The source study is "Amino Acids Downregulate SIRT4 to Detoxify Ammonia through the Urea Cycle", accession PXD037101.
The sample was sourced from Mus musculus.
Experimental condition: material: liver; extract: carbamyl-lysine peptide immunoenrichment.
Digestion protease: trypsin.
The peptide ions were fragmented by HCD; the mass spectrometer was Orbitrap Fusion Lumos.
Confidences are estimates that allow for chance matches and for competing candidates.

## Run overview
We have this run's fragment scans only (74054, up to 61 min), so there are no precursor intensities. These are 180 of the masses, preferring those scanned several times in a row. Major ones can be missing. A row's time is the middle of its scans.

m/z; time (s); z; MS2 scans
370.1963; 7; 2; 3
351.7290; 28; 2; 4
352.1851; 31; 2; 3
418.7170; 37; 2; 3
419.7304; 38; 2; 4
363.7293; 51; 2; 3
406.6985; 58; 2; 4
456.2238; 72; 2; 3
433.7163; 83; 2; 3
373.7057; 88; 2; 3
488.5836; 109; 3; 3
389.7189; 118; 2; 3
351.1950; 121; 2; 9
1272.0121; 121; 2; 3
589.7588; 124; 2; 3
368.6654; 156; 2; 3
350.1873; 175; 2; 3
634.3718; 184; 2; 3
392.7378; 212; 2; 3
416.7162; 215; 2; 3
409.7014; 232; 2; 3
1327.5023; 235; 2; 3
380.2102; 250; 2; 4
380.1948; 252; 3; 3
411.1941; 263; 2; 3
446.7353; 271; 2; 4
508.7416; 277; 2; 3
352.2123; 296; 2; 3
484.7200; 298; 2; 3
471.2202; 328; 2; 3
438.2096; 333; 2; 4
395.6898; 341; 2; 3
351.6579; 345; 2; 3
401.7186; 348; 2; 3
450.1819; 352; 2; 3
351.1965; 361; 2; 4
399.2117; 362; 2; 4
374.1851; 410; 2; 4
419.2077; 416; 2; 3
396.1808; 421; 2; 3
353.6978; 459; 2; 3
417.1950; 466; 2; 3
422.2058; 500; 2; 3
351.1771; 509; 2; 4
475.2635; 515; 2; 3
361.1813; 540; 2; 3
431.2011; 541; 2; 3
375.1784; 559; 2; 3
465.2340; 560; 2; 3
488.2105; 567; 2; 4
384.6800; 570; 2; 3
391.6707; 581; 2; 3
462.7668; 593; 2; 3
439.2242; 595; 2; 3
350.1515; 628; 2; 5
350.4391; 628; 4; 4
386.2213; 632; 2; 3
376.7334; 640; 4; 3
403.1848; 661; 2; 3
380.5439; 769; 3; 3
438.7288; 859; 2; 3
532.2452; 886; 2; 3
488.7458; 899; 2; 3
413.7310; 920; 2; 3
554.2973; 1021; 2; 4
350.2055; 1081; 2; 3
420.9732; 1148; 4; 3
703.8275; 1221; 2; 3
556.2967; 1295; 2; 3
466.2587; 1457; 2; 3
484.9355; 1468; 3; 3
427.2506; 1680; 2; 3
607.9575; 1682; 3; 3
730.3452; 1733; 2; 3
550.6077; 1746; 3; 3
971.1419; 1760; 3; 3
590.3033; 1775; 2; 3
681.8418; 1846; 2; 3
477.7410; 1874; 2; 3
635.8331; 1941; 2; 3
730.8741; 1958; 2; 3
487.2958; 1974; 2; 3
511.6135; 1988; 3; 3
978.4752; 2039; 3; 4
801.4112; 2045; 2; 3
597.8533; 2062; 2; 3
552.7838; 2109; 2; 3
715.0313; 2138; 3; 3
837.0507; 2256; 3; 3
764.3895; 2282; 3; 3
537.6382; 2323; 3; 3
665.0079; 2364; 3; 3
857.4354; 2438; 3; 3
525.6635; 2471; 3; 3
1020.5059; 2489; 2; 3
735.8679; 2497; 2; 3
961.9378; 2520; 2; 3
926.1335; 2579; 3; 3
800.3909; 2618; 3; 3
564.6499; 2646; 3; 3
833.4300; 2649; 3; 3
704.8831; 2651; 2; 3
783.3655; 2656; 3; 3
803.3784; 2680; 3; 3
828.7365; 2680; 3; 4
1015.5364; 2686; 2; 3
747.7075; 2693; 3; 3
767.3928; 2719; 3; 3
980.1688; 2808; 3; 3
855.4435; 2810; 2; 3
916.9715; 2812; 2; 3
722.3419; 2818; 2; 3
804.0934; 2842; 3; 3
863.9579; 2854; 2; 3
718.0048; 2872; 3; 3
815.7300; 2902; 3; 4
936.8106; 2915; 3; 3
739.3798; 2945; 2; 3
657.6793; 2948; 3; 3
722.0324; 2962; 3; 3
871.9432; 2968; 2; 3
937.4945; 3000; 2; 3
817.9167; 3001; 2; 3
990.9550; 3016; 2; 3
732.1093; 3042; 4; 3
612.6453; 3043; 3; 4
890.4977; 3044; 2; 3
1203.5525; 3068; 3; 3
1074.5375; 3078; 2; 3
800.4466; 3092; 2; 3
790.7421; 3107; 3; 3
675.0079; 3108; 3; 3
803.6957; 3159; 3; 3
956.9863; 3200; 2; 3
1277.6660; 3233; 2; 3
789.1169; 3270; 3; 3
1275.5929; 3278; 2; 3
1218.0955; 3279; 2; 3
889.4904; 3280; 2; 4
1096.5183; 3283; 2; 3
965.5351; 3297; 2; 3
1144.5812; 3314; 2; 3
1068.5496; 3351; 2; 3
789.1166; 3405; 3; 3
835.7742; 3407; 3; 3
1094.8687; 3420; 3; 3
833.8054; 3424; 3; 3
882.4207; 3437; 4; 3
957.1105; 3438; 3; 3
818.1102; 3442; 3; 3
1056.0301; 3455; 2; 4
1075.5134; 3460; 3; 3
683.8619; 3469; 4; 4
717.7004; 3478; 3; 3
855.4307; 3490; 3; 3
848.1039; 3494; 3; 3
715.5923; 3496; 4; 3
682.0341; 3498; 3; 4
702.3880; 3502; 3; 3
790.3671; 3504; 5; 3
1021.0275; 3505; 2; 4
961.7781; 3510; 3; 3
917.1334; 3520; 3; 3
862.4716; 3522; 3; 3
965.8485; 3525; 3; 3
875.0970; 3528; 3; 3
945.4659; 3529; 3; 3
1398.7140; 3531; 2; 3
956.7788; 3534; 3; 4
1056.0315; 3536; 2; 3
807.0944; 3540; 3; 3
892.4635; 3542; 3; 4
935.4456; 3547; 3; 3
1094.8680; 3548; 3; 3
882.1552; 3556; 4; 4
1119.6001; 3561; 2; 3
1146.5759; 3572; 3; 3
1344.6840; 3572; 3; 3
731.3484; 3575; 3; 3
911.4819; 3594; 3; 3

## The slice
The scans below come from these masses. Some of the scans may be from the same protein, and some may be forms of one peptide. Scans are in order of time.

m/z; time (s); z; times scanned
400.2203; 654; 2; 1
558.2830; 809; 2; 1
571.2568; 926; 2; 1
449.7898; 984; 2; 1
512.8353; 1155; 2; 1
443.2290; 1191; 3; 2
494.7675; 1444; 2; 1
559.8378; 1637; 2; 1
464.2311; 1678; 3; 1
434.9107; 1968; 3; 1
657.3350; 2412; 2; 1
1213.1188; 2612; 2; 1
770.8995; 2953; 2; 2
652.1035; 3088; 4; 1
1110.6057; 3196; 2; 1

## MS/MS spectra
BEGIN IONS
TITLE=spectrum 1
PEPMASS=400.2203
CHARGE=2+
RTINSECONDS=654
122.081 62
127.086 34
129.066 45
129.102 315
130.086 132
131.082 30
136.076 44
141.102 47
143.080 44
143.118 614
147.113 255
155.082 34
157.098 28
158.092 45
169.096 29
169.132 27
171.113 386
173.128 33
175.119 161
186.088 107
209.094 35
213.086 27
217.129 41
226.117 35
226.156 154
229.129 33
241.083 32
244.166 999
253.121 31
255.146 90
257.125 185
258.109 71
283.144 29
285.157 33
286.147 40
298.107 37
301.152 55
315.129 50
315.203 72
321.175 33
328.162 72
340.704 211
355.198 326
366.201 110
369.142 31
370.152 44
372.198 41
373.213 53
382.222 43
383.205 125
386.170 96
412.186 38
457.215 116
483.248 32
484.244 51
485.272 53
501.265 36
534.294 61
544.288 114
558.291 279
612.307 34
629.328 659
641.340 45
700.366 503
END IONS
Annotated peaks:
147.113	y1 +K
244.166	y2 +P
373.213	y3 +E
501.265	y4 +Q
558.291	y5 +G
629.328	y6 +A
700.366	y7 +A
171.113	b2 +VA
129.102	y1-18
130.086	y1-17
226.156	y2-18
355.198	y3-18
484.244	y4-17
612.307	y6-17
143.118	a2
129.066	internal AG
143.080	internal AA
158.092	internal GQ-28
186.088	internal GQ
257.125	internal AGQ
258.109	internal QE
315.129	internal GQE
328.162	internal AAGQ
386.170	internal AGQE
412.186	internal GQEP
Candidates: {"VAAGQEPK": 0.99}

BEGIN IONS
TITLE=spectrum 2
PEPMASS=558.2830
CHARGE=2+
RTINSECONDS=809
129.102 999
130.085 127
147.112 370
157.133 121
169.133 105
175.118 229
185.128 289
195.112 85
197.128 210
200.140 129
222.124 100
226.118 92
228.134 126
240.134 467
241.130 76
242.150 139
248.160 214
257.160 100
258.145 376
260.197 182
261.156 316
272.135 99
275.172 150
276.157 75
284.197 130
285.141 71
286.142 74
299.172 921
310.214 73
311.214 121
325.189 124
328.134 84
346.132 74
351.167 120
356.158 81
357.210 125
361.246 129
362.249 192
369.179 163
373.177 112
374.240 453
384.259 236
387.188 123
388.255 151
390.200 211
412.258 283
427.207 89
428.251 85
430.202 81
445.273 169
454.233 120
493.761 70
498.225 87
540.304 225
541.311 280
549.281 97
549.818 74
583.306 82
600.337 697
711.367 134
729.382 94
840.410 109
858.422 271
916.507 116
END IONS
Annotated peaks:
147.112	y1 +K
276.157	y2 +E
390.200	y3 +N
600.337	y5 +PL
729.382	y6 +E
858.422	y7 +E
493.761	y8^2 +K
258.145	b2 +EK
387.188	b3 +E
840.410	b7
129.102	y1-18
130.085	y1-17
373.177	y3-17
583.306	y5-17
711.367	y6-18
240.134	b2-18
369.179	b3-18
498.225	b4-18
549.281	prec-18^2
325.189	internal PLN
454.233	internal EPLN
Candidates: {"EKEEPLNEK": 0.99}

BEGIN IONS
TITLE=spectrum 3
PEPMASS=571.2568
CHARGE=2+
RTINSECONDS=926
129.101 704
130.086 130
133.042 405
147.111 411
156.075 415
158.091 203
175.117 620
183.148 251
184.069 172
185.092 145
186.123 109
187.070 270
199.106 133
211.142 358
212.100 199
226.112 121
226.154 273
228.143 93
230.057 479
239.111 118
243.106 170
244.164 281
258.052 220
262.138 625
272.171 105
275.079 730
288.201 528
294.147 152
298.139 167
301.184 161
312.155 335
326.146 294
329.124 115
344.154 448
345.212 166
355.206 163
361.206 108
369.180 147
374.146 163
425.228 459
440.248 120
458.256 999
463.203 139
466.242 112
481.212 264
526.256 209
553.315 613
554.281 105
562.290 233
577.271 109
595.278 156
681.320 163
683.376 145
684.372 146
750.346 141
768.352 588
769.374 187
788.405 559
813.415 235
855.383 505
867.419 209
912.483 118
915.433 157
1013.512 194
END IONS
Annotated peaks:
156.075	y1 +H
243.106	y2 +S
344.154	y3 +T
481.212	y4 +H
681.320	y6 +SL
768.352	y7 +S
867.419	y8 +V
275.079	b2 +C[Carbamidomethyl]N
374.146	b3 +V
326.146	y3-18
463.203	y4-18
750.346	y7-18
258.052	b2-17
133.042	a1
Candidates: {"C[Carbamidomethyl]NVSSLHTSH": 0.99}

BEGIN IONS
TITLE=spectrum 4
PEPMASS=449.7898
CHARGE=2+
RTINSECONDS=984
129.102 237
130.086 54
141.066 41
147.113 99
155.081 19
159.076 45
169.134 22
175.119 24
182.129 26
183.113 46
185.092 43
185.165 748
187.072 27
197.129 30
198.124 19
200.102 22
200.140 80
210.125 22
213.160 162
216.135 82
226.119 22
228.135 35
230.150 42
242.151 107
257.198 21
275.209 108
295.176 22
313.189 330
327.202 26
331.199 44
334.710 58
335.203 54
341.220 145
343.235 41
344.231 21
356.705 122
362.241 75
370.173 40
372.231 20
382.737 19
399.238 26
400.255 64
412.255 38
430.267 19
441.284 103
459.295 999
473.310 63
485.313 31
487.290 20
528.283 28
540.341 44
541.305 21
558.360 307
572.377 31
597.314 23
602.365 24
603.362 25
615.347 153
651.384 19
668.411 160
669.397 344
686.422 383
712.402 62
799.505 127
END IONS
Annotated peaks:
147.113	y1 +K
275.209	y2 +K
362.241	y3 +S
459.295	y4 +P
230.150	y4^2
558.360	y5 +V
686.422	y6 +Q
799.505	y7 +I
400.255	y7^2
213.160	b2 +VI
341.220	b3 +Q
129.102	y1-18
130.086	y1-17
257.198	y2-18
344.231	y3-18
441.284	y4-18
668.411	y6-18
669.397	y6-17
334.710	y6-18^2
335.203	y6-17^2
185.165	a2
169.134	internal VP-28
185.092	internal PS
197.129	internal VP
198.124	internal SK-18
200.140	internal QV-28
216.135	internal SK
228.135	internal QV
242.151	internal IQ
295.176	internal PSK-18
313.189	internal PSK
412.255	internal VPSK
Candidates: {"VIQVPSKK": 0.99}

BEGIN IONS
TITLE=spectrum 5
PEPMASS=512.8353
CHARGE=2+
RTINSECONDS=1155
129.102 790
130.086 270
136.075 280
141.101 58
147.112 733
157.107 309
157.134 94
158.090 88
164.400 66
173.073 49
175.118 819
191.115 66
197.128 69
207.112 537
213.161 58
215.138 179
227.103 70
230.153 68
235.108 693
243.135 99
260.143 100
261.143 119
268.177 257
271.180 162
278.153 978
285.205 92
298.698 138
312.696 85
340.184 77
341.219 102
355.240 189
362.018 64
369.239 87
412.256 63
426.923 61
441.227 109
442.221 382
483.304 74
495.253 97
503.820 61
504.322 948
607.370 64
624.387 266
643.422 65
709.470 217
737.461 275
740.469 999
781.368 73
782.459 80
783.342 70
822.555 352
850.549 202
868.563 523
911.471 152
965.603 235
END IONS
Annotated peaks:
175.118	y1 +R
643.422	y5
740.469	y6 +P
868.563	y7 +K
285.205	b2 +RK
624.387	b5 +PEL
312.696	b5^2
737.461	b6 +I
369.239	b6^2
850.549	b7 +L
157.107	y1-18
158.090	y1-17
271.180	y2-17
268.177	b2-17
709.470	a6
822.555	a7
504.322	prec-17^2
Candidates: {"RKPELILR": 0.75, "RKPEIILR": 0.25}
The sequence fits with Ile and with Leu.

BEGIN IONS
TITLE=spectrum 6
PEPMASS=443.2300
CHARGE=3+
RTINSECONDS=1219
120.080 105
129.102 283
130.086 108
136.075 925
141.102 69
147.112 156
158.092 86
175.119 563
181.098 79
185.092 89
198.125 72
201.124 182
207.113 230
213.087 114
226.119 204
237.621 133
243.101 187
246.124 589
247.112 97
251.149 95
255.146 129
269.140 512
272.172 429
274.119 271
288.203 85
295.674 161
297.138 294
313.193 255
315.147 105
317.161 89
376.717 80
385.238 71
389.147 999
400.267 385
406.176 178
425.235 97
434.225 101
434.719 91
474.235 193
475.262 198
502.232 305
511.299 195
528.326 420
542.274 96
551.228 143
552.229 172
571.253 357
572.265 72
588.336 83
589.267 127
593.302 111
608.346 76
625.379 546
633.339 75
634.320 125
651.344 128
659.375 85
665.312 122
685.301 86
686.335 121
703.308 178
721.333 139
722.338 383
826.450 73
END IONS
Annotated peaks:
175.119	y1 +R
272.172	y2 +P
400.267	y3 +K
528.326	y4 +Q
625.379	y5 +P
313.193	y5^2
826.450	y7 +SN
389.147	b3 +QYD[Dehydrated]
502.232	b4 +I
589.267	b5 +S
703.308	b6 +N
158.092	y1-17
255.146	y2-17
511.299	y4-17
274.119	b2-18
571.253	b5-18
685.301	b6-18
474.235	a4
198.125	internal PQ-28
201.124	internal IS
226.119	internal PQ
136.075	immonium Y
Candidates: {"QYD[Dehydrated]ISNPQKPR": 0.80, "QYDIS[Dehydrated]NPQKPR": 0.05, "anything else": 0.15}
Positional isomers that this scan does not fully resolve.

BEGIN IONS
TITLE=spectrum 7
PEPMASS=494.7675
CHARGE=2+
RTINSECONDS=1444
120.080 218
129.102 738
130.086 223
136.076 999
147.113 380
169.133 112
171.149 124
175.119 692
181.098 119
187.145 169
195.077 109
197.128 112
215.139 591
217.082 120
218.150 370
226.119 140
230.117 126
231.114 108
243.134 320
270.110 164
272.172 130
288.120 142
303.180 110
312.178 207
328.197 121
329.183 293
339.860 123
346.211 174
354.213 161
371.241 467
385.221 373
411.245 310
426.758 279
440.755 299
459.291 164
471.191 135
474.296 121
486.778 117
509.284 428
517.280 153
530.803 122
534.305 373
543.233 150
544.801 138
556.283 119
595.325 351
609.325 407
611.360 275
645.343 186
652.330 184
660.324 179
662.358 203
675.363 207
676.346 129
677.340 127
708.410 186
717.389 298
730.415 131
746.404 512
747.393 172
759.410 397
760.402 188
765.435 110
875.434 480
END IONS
Annotated peaks:
147.113	y1 +K
218.150	y2 +A
346.211	y3 +Q
459.291	y4 +I
675.363	y6 +SE
746.404	y7 +A
875.434	y8 +E
243.134	b2 +IE
129.102	y1-18
130.086	y1-17
328.197	y3-18
329.183	y3-17
215.139	a2
270.110	internal EAS-18
288.120	internal EAS
Candidates: {"IEASEIQAK": 0.99}

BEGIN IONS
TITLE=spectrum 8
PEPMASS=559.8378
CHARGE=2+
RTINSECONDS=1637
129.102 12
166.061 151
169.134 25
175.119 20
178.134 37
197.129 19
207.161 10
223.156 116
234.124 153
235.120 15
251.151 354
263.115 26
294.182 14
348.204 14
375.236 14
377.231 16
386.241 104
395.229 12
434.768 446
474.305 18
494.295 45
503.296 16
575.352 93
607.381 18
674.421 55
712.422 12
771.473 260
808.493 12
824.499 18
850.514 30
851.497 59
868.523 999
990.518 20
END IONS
Annotated peaks:
175.119	y1 +R
375.236	y3 +IS
474.305	y4 +V
575.352	y5 +T
674.421	y6 +V
771.473	y7 +P
386.241	y7^2
868.523	y8 +P
434.768	y8^2
503.296	y9^2 +H
251.151	b2 +LH
348.204	b3 +P
850.514	y8-18
851.497	y8-17
494.295	y9-18^2
223.156	a2
169.134	internal PV-28
197.129	internal PV
235.120	internal HP
294.182	internal PPV
395.229	internal PPVT
607.381	internal PPVTVI
Candidates: {"LHPPVTVISR": 0.99}

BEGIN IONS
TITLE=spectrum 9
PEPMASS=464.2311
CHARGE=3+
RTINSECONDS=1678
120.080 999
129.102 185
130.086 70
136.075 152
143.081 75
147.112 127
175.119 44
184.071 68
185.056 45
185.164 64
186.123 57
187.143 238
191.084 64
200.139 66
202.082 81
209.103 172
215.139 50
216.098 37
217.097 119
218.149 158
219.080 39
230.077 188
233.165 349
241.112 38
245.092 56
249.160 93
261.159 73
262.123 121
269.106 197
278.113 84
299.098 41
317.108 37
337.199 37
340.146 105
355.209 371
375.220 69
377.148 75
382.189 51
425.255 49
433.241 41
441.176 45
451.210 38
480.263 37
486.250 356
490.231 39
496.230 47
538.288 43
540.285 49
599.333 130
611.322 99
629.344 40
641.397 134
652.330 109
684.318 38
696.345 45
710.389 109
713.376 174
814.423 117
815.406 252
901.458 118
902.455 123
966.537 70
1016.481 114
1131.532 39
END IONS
Annotated peaks:
147.112	y1 +K
218.149	y2 +A
355.209	y3 +H
486.250	y4 +M
599.333	y5 +I
713.376	y6 +N
814.423	y7 +T
901.458	y8 +S
1016.481	y9 +D
261.159	b2 +IF
490.231	b4 +ND
129.102	y1-18
130.086	y1-17
200.139	y2-18
337.199	y3-18
696.345	y6-17
233.165	a2
202.082	internal ND-28
209.103	internal HA
216.098	internal TN
230.077	internal ND
241.112	internal MH-28
269.106	internal MH
299.098	internal NDS-18
317.108	internal NDS
340.146	internal MHA
377.148	internal FND
382.189	internal IMH
496.230	internal NIMH
120.080	immonium F
902.455	y8 isotope
Candidates: {"IFNDSTNIMHAK": 0.99}

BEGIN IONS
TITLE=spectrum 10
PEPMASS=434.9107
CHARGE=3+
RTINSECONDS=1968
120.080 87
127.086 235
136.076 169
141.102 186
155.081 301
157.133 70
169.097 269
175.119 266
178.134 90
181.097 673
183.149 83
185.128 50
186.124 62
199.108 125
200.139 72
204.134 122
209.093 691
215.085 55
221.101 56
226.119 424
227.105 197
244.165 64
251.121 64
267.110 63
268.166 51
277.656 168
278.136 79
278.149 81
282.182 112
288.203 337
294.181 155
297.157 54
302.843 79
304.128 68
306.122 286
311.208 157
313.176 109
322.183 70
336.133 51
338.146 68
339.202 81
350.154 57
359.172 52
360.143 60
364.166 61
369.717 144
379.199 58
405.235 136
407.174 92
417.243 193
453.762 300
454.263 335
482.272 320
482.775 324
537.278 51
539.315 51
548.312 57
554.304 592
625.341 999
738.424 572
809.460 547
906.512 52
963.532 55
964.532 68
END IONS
Annotated peaks:
175.119	y1 +R
288.203	y2 +L
417.243	y3 +E
554.304	y4 +H
277.656	y4^2
625.341	y5 +A
313.176	y5^2
738.424	y6 +L
369.717	y6^2
809.460	y7 +A
405.235	y7^2
906.512	y8 +P
453.762	y8^2
963.532	y9 +G
482.272	y9^2
227.105	b2 +EP
537.278	y4-17
209.093	b2-18
379.199	b4-18
199.108	a2
127.086	internal GP-28
141.102	internal PA-28
155.081	internal GP
157.133	internal AL-28
169.097	internal PA
185.128	internal AL
226.119	internal GPA
267.110	internal HE
268.166	internal PLG
282.182	internal PAL
338.146	internal AHE
339.202	internal LGPA
454.263	y8^2 isotope
482.775	y9^2 isotope
Candidates: {"EPLGPALAHELR": 0.99}

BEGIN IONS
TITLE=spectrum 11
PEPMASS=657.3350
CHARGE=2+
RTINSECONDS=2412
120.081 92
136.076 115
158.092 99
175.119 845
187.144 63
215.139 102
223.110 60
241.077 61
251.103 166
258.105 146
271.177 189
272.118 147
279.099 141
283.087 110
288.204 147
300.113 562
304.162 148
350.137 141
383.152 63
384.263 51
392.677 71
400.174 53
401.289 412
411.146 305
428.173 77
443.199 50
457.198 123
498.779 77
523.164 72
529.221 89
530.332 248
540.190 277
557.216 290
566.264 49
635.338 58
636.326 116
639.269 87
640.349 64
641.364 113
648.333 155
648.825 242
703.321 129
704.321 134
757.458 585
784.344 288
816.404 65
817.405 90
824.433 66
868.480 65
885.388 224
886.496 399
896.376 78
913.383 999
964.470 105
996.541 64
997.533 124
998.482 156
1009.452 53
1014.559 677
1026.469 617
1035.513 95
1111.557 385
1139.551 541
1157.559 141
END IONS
Annotated peaks:
175.119	y1 +R
288.204	y2 +L
401.289	y3 +L
530.332	y4 +E
757.458	y6 +VQ
886.496	y7 +E
1014.559	y8 +Q
300.113	b2 +C[Pyro-carbamidomethyl]R
428.173	b3 +Q
557.216	b4 +E
784.344	b6 +VQ
392.677	b6^2
913.383	b7 +E
457.198	b7^2
1026.469	b8 +L
1139.551	b9 +L
158.092	y1-17
271.177	y2-17
384.263	y3-17
641.364	y5-17
996.541	y8-18
997.533	y8-17
498.779	y8-18^2
283.087	b2-17
411.146	b3-17
540.190	b4-17
1009.452	b8-17
272.118	a2
400.174	a3
529.221	a4
885.388	a7
998.482	a8
1111.557	a9
648.333	prec-18^2
648.825	prec-17^2
Candidates: {"C[Pyro-carbamidomethyl]RQEVQELLR": 0.75, "anything else": 0.25}

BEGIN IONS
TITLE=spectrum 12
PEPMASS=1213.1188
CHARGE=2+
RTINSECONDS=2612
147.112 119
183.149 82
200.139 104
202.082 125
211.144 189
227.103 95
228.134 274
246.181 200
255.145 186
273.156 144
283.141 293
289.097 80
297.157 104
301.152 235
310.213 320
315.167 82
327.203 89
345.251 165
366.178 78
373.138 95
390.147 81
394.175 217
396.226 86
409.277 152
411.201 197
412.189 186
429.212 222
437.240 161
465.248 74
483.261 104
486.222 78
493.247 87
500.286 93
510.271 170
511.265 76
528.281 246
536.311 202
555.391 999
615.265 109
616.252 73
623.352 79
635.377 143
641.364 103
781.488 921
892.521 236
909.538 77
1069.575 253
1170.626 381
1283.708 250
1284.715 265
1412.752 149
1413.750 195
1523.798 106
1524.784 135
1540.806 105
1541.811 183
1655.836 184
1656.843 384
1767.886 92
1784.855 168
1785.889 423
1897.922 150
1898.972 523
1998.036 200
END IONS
Annotated peaks:
147.112	y1 +K
246.181	y2 +V
345.251	y3 +V
555.391	y5 +PL
781.488	y7 +PE
909.538	y8 +Q
1069.575	y9 +C[Carbamidomethyl]
1170.626	y10 +T
1283.708	y11 +L
1412.752	y12 +E
1540.806	y13 +Q
1655.836	y14 +D
1784.855	y15 +E
202.082	b3 +GGS
301.152	b4 +V
429.212	b5 +Q
528.281	b6 +V
641.364	b7 +L
892.521	y8-17
1523.798	y13-17
283.141	b4-18
411.201	b5-18
412.189	b5-17
510.271	b6-18
623.352	b7-18
273.156	a4
500.286	a6
183.149	internal PL-28
200.139	internal VQ-28
211.144	internal PL
227.103	internal PE
228.134	internal VQ
289.097	internal C[Carbamidomethyl]Q
297.157	internal SVQ-18
310.213	internal PLV
315.167	internal SVQ
327.203	internal VQV
373.138	internal EDQ
390.147	internal TC[Carbamidomethyl]Q
437.240	internal PEPL
486.222	internal LEDQ
536.311	internal PEPLV
635.377	internal PEPLVV
1284.715	y11 isotope
1413.750	y12 isotope
1541.811	y13 isotope
Candidates: {"GGSVQVLEDQELTC[Carbamidomethyl]QPEPLVVK": 0.99}

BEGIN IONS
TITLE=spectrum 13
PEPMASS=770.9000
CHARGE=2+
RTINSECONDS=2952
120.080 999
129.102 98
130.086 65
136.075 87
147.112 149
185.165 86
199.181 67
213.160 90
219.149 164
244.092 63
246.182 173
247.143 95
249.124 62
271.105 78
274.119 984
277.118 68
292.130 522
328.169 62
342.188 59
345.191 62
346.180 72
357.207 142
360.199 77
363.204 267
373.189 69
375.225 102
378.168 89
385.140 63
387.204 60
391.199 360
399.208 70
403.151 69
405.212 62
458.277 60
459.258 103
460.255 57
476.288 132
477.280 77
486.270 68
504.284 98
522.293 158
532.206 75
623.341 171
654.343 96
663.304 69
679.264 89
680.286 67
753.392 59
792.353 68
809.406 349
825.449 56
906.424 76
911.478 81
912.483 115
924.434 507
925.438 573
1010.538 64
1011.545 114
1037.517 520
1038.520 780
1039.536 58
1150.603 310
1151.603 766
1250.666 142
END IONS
Annotated peaks:
147.112	y1 +K
246.182	y2 +V
375.225	y3 +E
522.293	y4 +F
623.341	y5 +T
809.406	y7 +GE
924.434	y8 +D
1037.517	y9 +L
1150.603	y10 +L
292.130	b3 +GSF
391.199	b4 +V
504.284	b5 +L
129.102	y1-18
130.086	y1-17
906.424	y8-18
274.119	b3-18
373.189	b4-18
486.270	b5-18
363.204	a4
476.288	a5
185.165	internal VL-28
213.160	internal VL
219.149	internal FV-28
247.143	internal FV
249.124	internal TF
277.118	internal FE
378.168	internal ETF
120.080	immonium F
925.438	y8 isotope
Candidates: {"GSFVLLDGETFEVK": 0.99}

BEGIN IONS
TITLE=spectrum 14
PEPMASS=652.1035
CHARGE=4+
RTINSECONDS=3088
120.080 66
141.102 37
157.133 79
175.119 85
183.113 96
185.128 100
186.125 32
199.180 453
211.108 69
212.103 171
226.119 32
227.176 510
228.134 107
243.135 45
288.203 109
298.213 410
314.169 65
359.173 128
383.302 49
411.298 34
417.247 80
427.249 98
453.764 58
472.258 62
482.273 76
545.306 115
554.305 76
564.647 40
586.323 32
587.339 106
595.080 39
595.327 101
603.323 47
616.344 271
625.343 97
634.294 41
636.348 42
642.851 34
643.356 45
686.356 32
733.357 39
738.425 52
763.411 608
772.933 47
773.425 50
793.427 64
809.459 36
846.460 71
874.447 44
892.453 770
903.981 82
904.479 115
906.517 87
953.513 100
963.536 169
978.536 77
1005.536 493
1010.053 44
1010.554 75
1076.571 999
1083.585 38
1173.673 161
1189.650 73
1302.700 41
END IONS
Annotated peaks:
175.119	y1 +R
288.203	y2 +L
417.247	y3 +E
554.305	y4 +H
625.343	y5 +A
738.425	y6 +L
809.459	y7 +A
906.517	y8 +P
453.764	y8^2
963.536	y9 +G
482.273	y9^2
1173.673	y11 +PL
587.339	y11^2
1302.700	y12 +E
773.425	y14^2 +GK[Carboxymethyl]
904.479	y16^2 +DF
603.323	y16^3
636.348	y17^3 +V
1010.554	y18^2 +L
1189.650	y21^2 +PNF
793.427	y21^3
228.134	b2 +LN
642.851	y12-18^2
643.356	y12-17^2
211.108	b2-17
226.119	internal GPA
359.173	internal PNF
472.258	internal PNFL
686.356	internal PNFLVD
120.080	immonium F
Candidates: {"LNPNFLVDFGK[Carboxymethyl]EPLGPALAHELR": 0.40, "anything else": 0.60}

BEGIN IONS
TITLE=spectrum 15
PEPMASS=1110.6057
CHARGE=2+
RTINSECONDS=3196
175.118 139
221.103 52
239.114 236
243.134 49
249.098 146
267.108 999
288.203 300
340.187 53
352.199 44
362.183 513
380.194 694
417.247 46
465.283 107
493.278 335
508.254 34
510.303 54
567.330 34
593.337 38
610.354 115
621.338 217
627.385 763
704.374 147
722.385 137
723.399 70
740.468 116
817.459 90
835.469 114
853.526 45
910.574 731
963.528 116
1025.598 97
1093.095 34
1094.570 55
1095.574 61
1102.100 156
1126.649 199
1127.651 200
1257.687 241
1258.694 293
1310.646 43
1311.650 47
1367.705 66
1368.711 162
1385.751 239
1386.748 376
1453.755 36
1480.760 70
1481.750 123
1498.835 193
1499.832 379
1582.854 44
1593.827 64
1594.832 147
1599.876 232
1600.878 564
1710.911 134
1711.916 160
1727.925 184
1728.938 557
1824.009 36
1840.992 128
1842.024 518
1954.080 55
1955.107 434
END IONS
Annotated peaks:
175.118	y1 +R
288.203	y2 +I
417.247	y3 +E
627.385	y5 +PL
740.468	y6 +I
910.574	y8 +GL
1025.598	y9 +D
1126.649	y10 +T
1257.687	y11 +M
1385.751	y12 +Q
1498.835	y13 +L
1599.876	y14 +T
267.108	b2 +HE
380.194	b3 +I
493.278	b4 +I
621.338	b5 +Q
722.385	b6 +T
835.469	b7 +L
963.528	b8 +Q
1094.570	b9 +M
1310.646	b11 +TD
1480.760	b13 +GL
1593.827	b14 +I
610.354	y5-17
1368.711	y12-17
1582.854	y14-17
1710.911	y15-17
1824.009	y16-17
249.098	b2-18
362.183	b3-18
704.374	b6-18
817.459	b7-18
239.114	a2
352.199	a3
465.283	a4
1102.100	prec-17^2
243.134	internal EI
340.187	internal PLE
1095.574	b9 isotope
1127.651	y10 isotope
1258.694	y11 isotope
1311.650	b11 isotope
1386.748	y12 isotope
1711.916	y15-17 isotope
Candidates: {"HEIIQTLQMTDGLIPLEIR": 0.99}

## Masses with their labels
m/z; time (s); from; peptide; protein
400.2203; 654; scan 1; VAAGQEPK; Hint3
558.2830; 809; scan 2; EKEEPLNEK; Afg3l2
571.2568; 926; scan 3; C[Carbamidomethyl]NVSSLHTSH; Selenbp1
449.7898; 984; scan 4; VIQVPSKK; Selenbp1 (or a close relative)
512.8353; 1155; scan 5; RKPELILR (I or L uncertain); a variant or close relative of Cyp4f14
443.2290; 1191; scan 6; QYD[Dehydrated]ISNPQKPR (site uncertain); Selenbp1 (or a close relative)
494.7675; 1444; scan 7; IEASEIQAK; Selenbp1 (or a close relative)
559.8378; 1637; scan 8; LHPPVTVISR; Cyp4f14
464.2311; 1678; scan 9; IFNDSTNIMHAK; Cyp4f14
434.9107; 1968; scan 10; EPLGPALAHELR; Selenbp1 (or a close relative)
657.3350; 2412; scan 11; C[Pyro-carbamidomethyl]RQEVQELLR (uncertain); Cyp4f14, if the peptide is right
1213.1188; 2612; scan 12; GGSVQVLEDQELTC[Carbamidomethyl]QPEPLVVK; Selenbp1 (or a close relative)
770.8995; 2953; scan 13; GSFVLLDGETFEVK; Selenbp1 (or a close relative)
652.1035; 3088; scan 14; LNPNFLVDFGK[Carboxymethyl]EPLGPALAHELR (only a guess); Selenbp1 (or a close relative), if the peptide is right
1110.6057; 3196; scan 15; HEIIQTLQMTDGLIPLEIR; Selenbp1 (or a close relative)

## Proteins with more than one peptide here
- Scans 3, 4, 6, 7, 10, 12, 13 and 15: 8 peptides of Methanethiol oxidase (Selenbp1, P17563). These scans cover residues 122-140, 161-174, 236-254, 290-297, 334-344, 358-379 and 449-460 of its 472 residues. 7 of the peptides could also come from a close relative. Scan 14 may belong here too.
- Scans 5, 8 and 9: 3 peptides of Leukotriene-B4 omega-hydroxylase 3 (Cyp4f14, Q9EP75) or of its close relatives. Scan 11 may belong here too.